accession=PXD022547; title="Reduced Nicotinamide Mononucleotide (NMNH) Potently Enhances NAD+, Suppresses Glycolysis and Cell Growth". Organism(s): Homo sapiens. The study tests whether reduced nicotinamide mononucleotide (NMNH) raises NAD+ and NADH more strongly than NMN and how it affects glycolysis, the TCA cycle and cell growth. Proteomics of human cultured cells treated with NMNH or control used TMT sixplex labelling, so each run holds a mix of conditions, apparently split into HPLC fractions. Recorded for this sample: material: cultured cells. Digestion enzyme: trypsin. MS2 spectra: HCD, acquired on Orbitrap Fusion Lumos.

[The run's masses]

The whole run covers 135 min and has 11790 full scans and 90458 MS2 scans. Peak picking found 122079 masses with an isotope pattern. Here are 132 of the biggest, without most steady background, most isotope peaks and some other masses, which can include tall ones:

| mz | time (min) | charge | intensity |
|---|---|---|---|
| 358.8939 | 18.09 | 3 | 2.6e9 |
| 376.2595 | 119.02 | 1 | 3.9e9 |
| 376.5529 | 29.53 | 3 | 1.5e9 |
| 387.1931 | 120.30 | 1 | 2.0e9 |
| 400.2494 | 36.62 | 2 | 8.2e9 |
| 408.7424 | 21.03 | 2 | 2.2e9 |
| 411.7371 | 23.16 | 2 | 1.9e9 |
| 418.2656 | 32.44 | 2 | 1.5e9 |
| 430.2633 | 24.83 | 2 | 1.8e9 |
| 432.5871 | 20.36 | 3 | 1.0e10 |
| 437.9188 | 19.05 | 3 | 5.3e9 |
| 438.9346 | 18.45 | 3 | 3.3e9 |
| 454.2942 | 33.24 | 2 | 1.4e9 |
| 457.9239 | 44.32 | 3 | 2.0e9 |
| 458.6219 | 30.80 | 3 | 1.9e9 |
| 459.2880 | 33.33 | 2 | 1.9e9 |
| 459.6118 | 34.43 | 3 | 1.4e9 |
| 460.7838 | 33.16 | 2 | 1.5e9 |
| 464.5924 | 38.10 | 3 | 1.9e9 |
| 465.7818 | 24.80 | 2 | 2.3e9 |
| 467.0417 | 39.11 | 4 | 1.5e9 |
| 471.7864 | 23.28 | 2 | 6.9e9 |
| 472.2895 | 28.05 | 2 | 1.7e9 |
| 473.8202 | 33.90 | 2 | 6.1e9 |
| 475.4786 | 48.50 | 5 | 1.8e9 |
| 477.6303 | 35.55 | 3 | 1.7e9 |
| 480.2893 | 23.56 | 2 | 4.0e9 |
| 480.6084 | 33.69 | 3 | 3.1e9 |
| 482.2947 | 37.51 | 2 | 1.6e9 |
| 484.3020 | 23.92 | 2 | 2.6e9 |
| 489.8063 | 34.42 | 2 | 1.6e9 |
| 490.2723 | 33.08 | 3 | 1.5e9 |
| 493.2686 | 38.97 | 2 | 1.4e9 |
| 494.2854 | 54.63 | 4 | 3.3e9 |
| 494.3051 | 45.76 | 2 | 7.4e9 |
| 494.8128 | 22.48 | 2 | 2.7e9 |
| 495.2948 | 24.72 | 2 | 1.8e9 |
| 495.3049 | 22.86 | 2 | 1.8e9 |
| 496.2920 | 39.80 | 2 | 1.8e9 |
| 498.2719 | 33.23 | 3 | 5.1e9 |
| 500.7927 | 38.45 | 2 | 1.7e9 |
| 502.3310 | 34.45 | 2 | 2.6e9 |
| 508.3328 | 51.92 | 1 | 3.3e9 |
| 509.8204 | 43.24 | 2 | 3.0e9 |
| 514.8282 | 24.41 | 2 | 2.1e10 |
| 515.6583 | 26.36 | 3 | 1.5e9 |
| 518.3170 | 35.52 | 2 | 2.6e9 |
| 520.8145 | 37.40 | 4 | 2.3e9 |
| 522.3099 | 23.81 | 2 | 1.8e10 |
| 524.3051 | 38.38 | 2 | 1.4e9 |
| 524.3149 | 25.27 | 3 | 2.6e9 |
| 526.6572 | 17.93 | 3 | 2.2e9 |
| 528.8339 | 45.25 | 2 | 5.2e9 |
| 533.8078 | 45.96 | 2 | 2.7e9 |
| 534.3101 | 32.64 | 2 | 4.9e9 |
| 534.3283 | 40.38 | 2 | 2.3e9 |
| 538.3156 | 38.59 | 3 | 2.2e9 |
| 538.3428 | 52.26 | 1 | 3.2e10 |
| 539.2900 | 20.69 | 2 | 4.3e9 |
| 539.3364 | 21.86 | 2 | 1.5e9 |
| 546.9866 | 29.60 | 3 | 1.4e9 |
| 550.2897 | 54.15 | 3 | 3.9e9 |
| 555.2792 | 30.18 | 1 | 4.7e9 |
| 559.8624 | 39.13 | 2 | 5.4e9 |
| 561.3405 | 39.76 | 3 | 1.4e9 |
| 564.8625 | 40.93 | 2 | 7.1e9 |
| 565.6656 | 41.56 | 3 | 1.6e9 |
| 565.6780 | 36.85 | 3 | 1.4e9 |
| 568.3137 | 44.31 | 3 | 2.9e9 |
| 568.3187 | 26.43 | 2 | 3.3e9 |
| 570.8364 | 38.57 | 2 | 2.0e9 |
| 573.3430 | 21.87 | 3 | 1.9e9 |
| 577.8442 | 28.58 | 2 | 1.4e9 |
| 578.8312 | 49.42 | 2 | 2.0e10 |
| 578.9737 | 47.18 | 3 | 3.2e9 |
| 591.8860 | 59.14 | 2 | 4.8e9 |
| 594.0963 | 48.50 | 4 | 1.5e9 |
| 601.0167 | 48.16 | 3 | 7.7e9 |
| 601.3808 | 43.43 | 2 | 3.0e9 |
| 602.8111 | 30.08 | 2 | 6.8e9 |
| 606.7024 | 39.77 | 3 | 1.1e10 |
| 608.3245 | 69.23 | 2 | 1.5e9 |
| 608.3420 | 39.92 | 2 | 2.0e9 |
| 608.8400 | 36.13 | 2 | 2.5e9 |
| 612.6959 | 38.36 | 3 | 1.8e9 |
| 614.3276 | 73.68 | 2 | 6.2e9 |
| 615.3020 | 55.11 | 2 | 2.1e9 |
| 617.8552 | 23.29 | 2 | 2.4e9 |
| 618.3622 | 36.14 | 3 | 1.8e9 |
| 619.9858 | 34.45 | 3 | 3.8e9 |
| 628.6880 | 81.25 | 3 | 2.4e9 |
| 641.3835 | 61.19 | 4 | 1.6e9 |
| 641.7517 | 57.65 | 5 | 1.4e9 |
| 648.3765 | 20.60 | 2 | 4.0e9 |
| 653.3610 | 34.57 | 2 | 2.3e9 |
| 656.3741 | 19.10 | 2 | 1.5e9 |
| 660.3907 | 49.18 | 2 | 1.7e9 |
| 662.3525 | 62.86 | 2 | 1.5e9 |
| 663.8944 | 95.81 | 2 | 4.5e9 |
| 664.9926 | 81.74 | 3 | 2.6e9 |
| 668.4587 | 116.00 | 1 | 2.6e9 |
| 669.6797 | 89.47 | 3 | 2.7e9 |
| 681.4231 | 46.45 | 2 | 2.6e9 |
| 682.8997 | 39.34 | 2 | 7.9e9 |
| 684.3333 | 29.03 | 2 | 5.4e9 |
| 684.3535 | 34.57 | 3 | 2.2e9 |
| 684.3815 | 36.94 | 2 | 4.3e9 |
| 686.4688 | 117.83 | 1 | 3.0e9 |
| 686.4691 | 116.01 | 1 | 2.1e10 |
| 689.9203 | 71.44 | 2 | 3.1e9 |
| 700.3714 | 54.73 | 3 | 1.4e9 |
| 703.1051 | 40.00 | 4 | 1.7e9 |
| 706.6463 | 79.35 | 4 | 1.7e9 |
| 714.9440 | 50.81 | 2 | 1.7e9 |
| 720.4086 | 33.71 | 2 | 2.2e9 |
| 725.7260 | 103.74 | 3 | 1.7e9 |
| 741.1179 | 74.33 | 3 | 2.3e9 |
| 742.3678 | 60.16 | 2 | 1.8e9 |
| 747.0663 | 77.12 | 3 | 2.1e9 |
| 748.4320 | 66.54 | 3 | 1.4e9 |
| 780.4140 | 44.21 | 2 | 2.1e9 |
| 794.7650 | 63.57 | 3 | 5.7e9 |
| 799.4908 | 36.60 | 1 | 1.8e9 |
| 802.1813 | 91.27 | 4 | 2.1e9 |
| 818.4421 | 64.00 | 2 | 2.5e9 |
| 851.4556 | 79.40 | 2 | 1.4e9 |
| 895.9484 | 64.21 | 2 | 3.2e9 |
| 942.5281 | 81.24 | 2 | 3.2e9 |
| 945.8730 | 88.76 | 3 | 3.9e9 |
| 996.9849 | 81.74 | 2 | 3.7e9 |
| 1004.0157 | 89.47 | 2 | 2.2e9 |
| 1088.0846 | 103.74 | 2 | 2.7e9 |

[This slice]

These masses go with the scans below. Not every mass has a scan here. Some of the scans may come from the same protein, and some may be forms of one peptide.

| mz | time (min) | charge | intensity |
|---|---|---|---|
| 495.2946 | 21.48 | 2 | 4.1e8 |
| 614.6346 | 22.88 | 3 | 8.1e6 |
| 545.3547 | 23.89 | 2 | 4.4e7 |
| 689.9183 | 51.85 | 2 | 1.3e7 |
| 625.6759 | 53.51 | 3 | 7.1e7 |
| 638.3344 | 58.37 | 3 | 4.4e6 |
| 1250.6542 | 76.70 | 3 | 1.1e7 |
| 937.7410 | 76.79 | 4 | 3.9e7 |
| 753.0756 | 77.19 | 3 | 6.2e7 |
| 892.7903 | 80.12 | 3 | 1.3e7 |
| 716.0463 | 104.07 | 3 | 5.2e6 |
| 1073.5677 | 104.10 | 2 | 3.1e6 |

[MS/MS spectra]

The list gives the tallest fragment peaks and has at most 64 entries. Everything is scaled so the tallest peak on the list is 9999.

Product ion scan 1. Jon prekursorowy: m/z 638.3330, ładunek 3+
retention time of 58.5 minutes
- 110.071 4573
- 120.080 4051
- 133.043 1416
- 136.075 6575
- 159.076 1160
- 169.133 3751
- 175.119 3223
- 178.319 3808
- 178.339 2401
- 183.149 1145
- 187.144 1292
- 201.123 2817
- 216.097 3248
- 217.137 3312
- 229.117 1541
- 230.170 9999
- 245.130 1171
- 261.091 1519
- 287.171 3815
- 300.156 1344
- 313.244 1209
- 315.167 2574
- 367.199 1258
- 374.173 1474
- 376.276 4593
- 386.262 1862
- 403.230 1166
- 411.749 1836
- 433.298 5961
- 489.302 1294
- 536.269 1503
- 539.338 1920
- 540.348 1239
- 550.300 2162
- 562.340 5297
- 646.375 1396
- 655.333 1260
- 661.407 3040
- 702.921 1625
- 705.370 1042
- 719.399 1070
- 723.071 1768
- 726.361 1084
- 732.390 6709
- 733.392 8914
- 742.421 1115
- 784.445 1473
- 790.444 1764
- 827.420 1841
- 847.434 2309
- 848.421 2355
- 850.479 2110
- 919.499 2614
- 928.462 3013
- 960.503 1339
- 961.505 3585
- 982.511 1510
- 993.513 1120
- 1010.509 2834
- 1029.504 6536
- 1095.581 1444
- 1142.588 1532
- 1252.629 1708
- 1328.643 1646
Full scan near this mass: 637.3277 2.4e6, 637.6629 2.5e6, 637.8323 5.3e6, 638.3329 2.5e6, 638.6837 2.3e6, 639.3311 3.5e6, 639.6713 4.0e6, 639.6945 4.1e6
Assigned peaks: nothing assigned
Sequence: unidentified

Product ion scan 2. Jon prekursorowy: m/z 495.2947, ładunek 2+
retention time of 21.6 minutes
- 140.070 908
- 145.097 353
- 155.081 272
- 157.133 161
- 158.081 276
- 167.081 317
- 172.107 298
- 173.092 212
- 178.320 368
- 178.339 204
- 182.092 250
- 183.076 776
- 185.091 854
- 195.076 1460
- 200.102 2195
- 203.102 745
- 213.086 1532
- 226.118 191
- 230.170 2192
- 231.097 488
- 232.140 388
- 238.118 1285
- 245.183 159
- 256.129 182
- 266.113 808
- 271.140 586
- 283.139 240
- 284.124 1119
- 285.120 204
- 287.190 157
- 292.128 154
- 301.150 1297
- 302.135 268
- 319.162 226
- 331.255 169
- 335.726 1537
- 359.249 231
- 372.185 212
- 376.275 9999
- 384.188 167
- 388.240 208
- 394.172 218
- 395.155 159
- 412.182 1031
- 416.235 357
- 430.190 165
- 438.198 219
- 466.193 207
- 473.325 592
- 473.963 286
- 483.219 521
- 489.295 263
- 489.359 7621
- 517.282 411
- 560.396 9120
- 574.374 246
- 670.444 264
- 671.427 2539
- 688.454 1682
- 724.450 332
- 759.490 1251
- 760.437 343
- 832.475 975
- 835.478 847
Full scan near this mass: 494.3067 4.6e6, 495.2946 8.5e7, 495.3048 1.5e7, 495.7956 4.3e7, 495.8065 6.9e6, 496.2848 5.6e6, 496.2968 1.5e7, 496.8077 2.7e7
Assigned peaks:
* 376.275 = y1
* 489.359 = y2
* 560.396 = y3
* 688.454 = y4
* 759.490 = y5
* 231.097 = b2
* 302.135 = b3
* 430.190 = b4
* 359.249 = y1-NH3
* 670.444 = y4-H2O
* 671.427 = y4-NH3
* 213.086 = b2-H2O
* 284.124 = b3-H2O
* 412.182 = b4-H2O
* 483.219 = b5-H2O
* 203.102 = a2
* 145.097 = TA-CO internal
* 155.081 = TA-H2O internal
* 172.107 = AQ-CO internal
* 173.092 = TA internal
* 200.102 = AQ internal
* 271.140 = AQA internal
* 283.139 = TAQ-H2O internal
* 301.150 = TAQ internal
* 372.185 = TAQA internal
* 230.170 = whole tag
Sequence: ETAQAIK[TMT6plex] 50% or ETAQALK[TMT6plex] 50%

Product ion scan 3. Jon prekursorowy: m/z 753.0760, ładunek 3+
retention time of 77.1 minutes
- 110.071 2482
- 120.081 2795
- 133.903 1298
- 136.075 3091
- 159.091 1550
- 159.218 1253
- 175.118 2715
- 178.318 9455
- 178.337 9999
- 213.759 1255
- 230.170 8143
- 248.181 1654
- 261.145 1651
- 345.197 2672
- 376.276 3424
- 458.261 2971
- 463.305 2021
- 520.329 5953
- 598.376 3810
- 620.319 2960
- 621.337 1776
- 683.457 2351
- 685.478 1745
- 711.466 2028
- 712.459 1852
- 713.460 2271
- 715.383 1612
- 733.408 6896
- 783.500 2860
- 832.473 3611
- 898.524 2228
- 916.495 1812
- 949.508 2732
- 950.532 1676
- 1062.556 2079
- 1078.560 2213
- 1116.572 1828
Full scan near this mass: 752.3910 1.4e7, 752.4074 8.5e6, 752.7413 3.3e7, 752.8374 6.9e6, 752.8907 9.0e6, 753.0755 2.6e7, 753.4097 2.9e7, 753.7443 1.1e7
Assigned peaks: nothing assigned
Sequence: no peptide assigned

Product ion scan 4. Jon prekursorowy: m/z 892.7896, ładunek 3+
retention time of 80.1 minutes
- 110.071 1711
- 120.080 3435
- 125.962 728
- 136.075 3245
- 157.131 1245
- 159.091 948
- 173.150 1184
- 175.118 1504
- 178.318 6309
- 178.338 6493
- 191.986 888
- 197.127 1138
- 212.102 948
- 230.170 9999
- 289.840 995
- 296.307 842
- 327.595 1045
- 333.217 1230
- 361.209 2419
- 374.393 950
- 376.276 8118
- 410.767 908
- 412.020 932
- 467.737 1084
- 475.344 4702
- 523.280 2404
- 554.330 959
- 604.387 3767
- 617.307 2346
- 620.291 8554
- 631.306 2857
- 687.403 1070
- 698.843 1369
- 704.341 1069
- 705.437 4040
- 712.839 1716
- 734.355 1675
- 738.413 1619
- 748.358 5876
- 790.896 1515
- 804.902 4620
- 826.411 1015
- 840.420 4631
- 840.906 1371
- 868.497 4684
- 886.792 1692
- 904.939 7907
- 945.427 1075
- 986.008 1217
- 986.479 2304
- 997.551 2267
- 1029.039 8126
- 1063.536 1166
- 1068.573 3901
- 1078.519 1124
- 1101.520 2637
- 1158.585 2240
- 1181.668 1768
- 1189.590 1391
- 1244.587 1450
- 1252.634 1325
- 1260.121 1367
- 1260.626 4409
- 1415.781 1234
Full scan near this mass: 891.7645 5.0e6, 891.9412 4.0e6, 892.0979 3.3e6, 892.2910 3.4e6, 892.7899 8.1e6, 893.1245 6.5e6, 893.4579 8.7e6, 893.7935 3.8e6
Assigned peaks:
* 376.276 = y1
* 475.344 = y2
* 604.387 = y3
* 705.437 = y4
* 868.497 = y5
* 997.551 = y6
* 1068.573 = y7
* 1181.668 = y8
* 1415.781 = y10
* 1029.039 = y16^2
* 1158.585 = y19^2
* 361.209 = b1
* 620.291 = b4
* 631.306 = b10^2
* 712.839 = b11^2
* 748.358 = b12^2
* 804.902 = b13^2
* 840.420 = b14^2
* 904.939 = b15^2
* 986.479 = b16^2
* 1101.520 = b18^2
* 945.427 = b7-NH3
* 1244.587 = b10-NH3
* 333.217 = a1
* 886.792 = precursor-H2O^3
* 136.075 = immonium Y
* 230.170 = whole tag
Sequence: [TMT6plex]-MSGN[Deamidated]GRELGEYALAEYTEVK[TMT6plex] 98%

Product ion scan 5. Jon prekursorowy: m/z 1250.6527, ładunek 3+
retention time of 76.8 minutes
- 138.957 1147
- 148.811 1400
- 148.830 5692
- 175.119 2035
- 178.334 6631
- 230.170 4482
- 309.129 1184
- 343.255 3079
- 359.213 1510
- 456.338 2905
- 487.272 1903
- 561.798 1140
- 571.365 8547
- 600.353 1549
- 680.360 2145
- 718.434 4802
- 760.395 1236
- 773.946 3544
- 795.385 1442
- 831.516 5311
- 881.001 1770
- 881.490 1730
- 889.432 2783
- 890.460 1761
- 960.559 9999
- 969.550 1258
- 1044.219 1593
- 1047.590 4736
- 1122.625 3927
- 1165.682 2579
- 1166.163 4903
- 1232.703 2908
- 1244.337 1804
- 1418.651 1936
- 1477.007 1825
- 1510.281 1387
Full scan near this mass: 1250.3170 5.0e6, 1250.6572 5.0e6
Assigned peaks:
* 175.119 = y1
* 773.946 = y12^2
* 881.001 = y14^2
* 1165.682 = y17^2
* 359.213 = b1
* 487.272 = b2
* 600.353 = b3
* 760.395 = b4
* 889.432 = b5
* 1418.651 = b10
* 230.170 = whole tag
Sequence: [TMT6plex]-EQIC[Carbamidomethyl]EVEEGDK[TMT6plex]PDVDK[TMT6plex]AVEAAQVAFQR isolated at M+2 85%

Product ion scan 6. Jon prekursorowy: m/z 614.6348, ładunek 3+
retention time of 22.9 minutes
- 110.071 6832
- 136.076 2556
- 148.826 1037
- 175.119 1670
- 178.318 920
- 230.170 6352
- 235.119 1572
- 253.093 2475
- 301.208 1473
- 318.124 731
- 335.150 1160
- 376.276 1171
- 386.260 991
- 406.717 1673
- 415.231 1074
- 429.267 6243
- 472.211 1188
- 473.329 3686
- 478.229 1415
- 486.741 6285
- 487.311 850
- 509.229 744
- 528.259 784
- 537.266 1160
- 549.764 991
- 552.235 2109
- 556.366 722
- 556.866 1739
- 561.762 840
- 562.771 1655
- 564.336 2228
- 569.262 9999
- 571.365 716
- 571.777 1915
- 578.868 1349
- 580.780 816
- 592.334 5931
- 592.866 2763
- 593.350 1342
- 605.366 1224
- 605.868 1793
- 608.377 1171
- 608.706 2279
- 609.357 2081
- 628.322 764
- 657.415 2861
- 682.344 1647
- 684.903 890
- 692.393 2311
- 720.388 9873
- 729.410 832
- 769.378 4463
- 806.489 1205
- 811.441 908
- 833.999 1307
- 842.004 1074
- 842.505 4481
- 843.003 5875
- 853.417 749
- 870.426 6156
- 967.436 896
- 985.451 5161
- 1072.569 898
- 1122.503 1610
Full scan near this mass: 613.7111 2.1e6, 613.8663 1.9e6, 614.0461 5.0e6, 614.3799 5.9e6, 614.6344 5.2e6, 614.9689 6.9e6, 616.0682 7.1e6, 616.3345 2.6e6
Assigned peaks:
* 175.119 = y1
* 335.150 = y2
* 472.211 = y3
* 569.262 = y4
* 682.344 = y5
* 769.378 = y6
* 870.426 = y7
* 985.451 = y8
* 1122.503 = y9
* 561.762 = y9^2
* 301.208 = b1
* 429.267 = b2
* 592.334 = b3
* 720.388 = b4
* 486.741 = b6^2
* 537.266 = b7^2
* 580.780 = b8^2
* 318.124 = y2-NH3
* 552.235 = y4-NH3
* 967.436 = y8-H2O
* 478.229 = b6-NH3^2
* 528.259 = b7-H2O^2
* 571.777 = b8-H2O^2
* 628.322 = b9-H2O^2
* 564.336 = a3
* 692.393 = a4
* 235.119 = PH internal
* 253.093 = HD internal
* 110.071 = immonium H
* 136.076 = immonium Y
* 230.170 = whole tag
Sequence: [TMT6plex]-AQYQHDTSLPHC[Carbamidomethyl]R 99%

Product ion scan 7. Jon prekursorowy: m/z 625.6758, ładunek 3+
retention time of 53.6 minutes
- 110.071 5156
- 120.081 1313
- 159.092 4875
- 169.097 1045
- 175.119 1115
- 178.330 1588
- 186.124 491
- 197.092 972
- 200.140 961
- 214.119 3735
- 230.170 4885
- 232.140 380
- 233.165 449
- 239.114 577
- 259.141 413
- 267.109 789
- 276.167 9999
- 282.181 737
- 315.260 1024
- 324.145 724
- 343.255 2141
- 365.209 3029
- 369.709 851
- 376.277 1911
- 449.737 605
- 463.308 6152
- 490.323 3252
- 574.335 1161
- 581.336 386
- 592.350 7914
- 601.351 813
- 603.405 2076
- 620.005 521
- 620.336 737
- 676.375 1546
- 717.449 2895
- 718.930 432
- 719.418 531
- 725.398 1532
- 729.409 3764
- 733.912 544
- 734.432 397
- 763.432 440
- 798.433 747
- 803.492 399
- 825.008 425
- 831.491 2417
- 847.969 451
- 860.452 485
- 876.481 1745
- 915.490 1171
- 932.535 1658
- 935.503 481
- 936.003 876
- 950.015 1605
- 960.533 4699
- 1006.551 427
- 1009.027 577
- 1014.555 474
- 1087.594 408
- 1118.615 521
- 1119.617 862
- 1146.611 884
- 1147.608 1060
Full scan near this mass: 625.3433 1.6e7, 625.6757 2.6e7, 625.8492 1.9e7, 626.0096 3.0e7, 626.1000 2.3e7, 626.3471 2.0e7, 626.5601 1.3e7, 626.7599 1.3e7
Assigned peaks:
* 376.277 = y1
* 463.308 = y2
* 592.350 = y3
* 729.409 = y4
* 365.209 = y4^2
* 915.490 = y5
* 343.255 = b1
* 490.323 = b2
* 603.405 = b3
* 717.449 = b4
* 831.491 = b5
* 960.533 = b6
* 1146.611 = b7
* 574.335 = y3-H2O
* 449.737 = y5-NH3^2
* 315.260 = a1
* 803.492 = a5
* 932.535 = a6
* 1118.615 = a7
* 620.005 = precursor-NH3^3
* 239.114 = HE-CO internal
* 267.109 = HE internal
* 324.145 = WH internal
* 110.071 = immonium H
* 120.081 = immonium F
* 159.092 = immonium W
* 230.170 = whole tag
* 620.336 = precursor-NH3^3 13C
* 1147.608 = b7 13C
Sequence: [TMT6plex]-IFINNEWHESK[TMT6plex] 99%

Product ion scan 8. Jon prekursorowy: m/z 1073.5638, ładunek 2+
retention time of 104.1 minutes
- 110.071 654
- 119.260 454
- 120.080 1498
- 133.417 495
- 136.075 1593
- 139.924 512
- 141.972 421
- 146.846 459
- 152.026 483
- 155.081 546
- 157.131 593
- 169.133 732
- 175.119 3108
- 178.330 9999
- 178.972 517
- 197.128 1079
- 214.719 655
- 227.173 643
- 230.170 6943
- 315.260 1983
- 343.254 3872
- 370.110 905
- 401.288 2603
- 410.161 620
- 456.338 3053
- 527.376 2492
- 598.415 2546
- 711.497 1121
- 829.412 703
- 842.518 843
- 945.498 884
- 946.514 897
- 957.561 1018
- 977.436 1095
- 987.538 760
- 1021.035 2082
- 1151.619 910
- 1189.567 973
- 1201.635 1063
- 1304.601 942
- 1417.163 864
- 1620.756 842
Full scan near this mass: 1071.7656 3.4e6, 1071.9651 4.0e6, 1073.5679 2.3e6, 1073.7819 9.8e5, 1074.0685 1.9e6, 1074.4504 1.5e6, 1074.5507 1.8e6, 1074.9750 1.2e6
Assigned peaks:
* 175.119 = y1
* 401.288 = y3
* 945.498 = y9
* 1189.567 = y11
* 1304.601 = y12
* 343.254 = b1
* 456.338 = b2
* 527.376 = b3
* 598.415 = b4
* 711.497 = b5
* 957.561 = b7
* 1201.635 = b9
* 829.412 = y8-NH3
* 315.260 = a1
* 230.170 = whole tag
Sequence: [TMT6plex]-LLAALMDDEVGSGEDLLR 99%

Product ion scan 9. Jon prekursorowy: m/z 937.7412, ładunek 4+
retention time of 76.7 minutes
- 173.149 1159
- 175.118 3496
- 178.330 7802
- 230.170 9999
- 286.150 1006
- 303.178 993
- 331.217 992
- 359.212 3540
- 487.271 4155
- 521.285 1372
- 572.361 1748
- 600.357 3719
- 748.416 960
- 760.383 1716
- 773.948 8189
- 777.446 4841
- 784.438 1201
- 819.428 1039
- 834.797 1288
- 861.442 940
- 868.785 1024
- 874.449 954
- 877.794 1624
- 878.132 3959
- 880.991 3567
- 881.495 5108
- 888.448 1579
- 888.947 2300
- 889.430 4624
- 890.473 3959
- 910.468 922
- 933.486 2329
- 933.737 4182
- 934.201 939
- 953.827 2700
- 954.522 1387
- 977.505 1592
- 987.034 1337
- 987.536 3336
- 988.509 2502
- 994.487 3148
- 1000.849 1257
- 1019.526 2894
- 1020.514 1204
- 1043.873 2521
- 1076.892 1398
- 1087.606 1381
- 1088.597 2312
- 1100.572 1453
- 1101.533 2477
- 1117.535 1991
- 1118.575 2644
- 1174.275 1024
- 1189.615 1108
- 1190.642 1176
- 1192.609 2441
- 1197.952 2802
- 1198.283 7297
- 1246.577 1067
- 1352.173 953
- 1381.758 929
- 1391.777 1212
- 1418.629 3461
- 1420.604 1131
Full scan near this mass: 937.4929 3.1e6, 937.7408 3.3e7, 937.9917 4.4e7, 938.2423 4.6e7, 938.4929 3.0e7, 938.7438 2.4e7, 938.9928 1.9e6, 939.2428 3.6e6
Assigned peaks:
* 175.118 = y1
* 303.178 = y2
* 521.285 = y4
* 748.416 = y6
* 890.473 = y8
* 1019.526 = y9
* 1118.575 = y10
* 1189.615 = y11
* 773.948 = y12^2
* 880.991 = y14^2
* 987.034 = y16^2
* 777.446 = y17^3
* 834.797 = y19^3
* 877.794 = y20^3
* 359.212 = b1
* 487.271 = b2
* 600.357 = b3
* 760.383 = b4
* 889.430 = b5
* 988.509 = b6
* 1117.535 = b7
* 1246.577 = b8
* 1418.629 = b10
* 888.448 = b11^2
* 994.487 = b13^2
* 1101.533 = b15^2
* 910.468 = b18^3
* 1000.849 = b21^3
* 286.150 = y2-NH3
* 1100.572 = y10-H2O
* 331.217 = a1
* 572.361 = a3
* 933.486 = precursor-NH3^4
* 784.438 = PDVDK[TMT6plex] internal
* 230.170 = whole tag
* 878.132 = y20^3 13C
* 881.495 = y14^2 13C
* 888.947 = b11^2 13C
* 933.737 = precursor-NH3^4 13C
Sequence: [TMT6plex]-EQIC[Carbamidomethyl]EVEEGDK[TMT6plex]PDVDK[TMT6plex]AVEAAQVAFQR 99%

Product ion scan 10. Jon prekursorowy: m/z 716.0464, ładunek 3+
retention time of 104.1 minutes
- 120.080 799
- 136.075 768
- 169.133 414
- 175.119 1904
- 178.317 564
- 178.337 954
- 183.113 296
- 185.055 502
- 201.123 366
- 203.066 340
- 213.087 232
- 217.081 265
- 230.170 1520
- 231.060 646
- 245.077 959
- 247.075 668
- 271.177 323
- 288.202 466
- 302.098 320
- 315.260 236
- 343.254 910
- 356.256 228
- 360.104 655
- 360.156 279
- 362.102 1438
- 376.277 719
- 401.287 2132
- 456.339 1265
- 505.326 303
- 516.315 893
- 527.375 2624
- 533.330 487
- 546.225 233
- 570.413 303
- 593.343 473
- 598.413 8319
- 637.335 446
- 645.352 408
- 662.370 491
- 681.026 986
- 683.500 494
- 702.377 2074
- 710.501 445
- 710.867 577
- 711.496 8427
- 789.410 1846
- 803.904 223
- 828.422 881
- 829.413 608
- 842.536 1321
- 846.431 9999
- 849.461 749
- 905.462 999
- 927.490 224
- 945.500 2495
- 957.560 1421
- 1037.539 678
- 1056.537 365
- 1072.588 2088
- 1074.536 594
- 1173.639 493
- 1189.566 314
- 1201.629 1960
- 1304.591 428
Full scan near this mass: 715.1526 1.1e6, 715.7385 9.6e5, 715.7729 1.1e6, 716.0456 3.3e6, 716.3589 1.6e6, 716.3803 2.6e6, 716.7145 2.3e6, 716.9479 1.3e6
Same neutral mass as scan 8, in a different charge state and at about the same time. Shared peaks include scan 8's b5, b7, b9, y1, y3, y9, y11 and y12.
Assigned peaks:
* 175.119 = y1
* 288.202 = y2
* 401.287 = y3
* 516.315 = y4
* 645.352 = y5
* 702.377 = y6
* 789.410 = y7
* 846.431 = y8
* 945.500 = y9
* 1074.536 = y10
* 1189.566 = y11
* 1304.591 = y12
* 343.254 = b1
* 456.339 = b2
* 527.375 = b3
* 598.413 = b4
* 711.496 = b5
* 842.536 = b6
* 957.560 = b7
* 1072.588 = b8
* 1201.629 = b9
* 271.177 = y2-NH3
* 828.422 = y8-H2O
* 927.490 = y9-H2O
* 1056.537 = y10-H2O
* 315.260 = a1
* 570.413 = a4
* 683.500 = a5
* 1173.639 = a9
* 203.066 = DD-CO internal
* 217.081 = DE-CO internal
* 231.060 = DD internal
* 245.077 = DE internal
* 247.075 = MD internal
* 302.098 = GED internal
* 360.104 = DDE internal
* 360.156 = LMD internal
* 362.102 = MDD internal
* 230.170 = whole tag
Sequence: [TMT6plex]-LLAALMDDEVGSGEDLLR 99%

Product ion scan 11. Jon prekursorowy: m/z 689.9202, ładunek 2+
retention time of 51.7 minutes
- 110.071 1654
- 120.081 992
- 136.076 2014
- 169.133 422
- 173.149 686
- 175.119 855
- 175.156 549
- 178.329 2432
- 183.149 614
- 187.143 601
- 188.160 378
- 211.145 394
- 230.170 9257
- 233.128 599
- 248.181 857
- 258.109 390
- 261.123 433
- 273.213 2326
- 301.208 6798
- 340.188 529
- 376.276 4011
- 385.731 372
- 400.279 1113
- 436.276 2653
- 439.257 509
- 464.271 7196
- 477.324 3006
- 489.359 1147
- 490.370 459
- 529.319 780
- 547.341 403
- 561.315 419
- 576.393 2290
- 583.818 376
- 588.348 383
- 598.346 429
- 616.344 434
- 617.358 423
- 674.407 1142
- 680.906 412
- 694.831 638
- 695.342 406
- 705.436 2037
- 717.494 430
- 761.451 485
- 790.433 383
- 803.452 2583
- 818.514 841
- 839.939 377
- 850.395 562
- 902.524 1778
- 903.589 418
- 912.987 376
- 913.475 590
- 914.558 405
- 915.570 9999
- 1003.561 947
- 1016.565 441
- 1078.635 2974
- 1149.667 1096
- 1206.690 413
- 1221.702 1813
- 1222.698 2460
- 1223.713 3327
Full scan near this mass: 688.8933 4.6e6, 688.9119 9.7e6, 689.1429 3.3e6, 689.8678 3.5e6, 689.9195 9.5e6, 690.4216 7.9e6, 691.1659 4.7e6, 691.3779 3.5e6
Assigned peaks:
* 376.276 = y1
* 477.324 = y2
* 576.393 = y3
* 705.436 = y4
* 818.514 = y5
* 915.570 = y6
* 1078.635 = y7
* 301.208 = b1
* 464.271 = b2
* 674.407 = b4
* 803.452 = b5
* 902.524 = b6
* 1003.561 = b7
* 273.213 = a1
* 436.276 = a2
* 183.149 = PL-CO internal
* 211.145 = PL internal
* 233.128 = YP-CO internal
* 261.123 = YP internal
* 340.188 = PLE internal
* 439.257 = PLEV internal
* 136.076 = immonium Y
* 230.170 = whole tag
Sequence: [TMT6plex]-AYPLEVTK[TMT6plex] 99%

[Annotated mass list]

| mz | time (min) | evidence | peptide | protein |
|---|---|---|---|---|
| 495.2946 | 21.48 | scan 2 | ETAQAIK[TMT6plex] (I or L uncertain) | TLN2 (or a close relative) |
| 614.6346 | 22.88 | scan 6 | [TMT6plex]-AQYQHDTSLPHC[Carbamidomethyl]R | ERCC2 |
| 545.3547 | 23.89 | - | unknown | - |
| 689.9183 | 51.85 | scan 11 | [TMT6plex]-AYPLEVTK[TMT6plex] | ERCC2 |
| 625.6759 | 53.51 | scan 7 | [TMT6plex]-IFINNEWHESK[TMT6plex] | ALDH1A3 |
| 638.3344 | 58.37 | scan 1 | unknown | - |
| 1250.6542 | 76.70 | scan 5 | [TMT6plex]-EQIC[Carbamidomethyl]EVEEGDK[TMT6plex]PDVDK[TMT6plex]AVEAAQVAFQR isolated at M+2 | ALDH1A3 |
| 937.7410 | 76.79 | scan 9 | [TMT6plex]-EQIC[Carbamidomethyl]EVEEGDK[TMT6plex]PDVDK[TMT6plex]AVEAAQVAFQR | ALDH1A3 |
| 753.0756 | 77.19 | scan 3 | unknown | - |
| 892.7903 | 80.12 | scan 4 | [TMT6plex]-MSGN[Deamidated]GRELGEYALAEYTEVK[TMT6plex] | ALDH1A3 |
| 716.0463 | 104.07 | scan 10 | [TMT6plex]-LLAALMDDEVGSGEDLLR | TLN2 |
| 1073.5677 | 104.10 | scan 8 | [TMT6plex]-LLAALMDDEVGSGEDLLR | TLN2 |

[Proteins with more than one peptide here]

- Scans 2, 8 and 10: 2 peptides of Talin-2 (TLN2, Q9Y4G6). These scans cover residues 596-613 and 1125-1131 of its 2542 residues. 1 of the peptides could also come from a close relative.
- Scans 4, 5, 7 and 9: 3 peptides of Retinaldehyde dehydrogenase 3 (ALDH1A3, P47895). These scans cover residues 34-44, 58-84 and 482-501 of its 512 residues.
- Scans 6 and 11: 2 peptides of General transcription and DNA repair factor IIH helicase subunit XPD (ERCC2, P18074). These scans cover residues 62-69 and 144-156 of its 760 residues.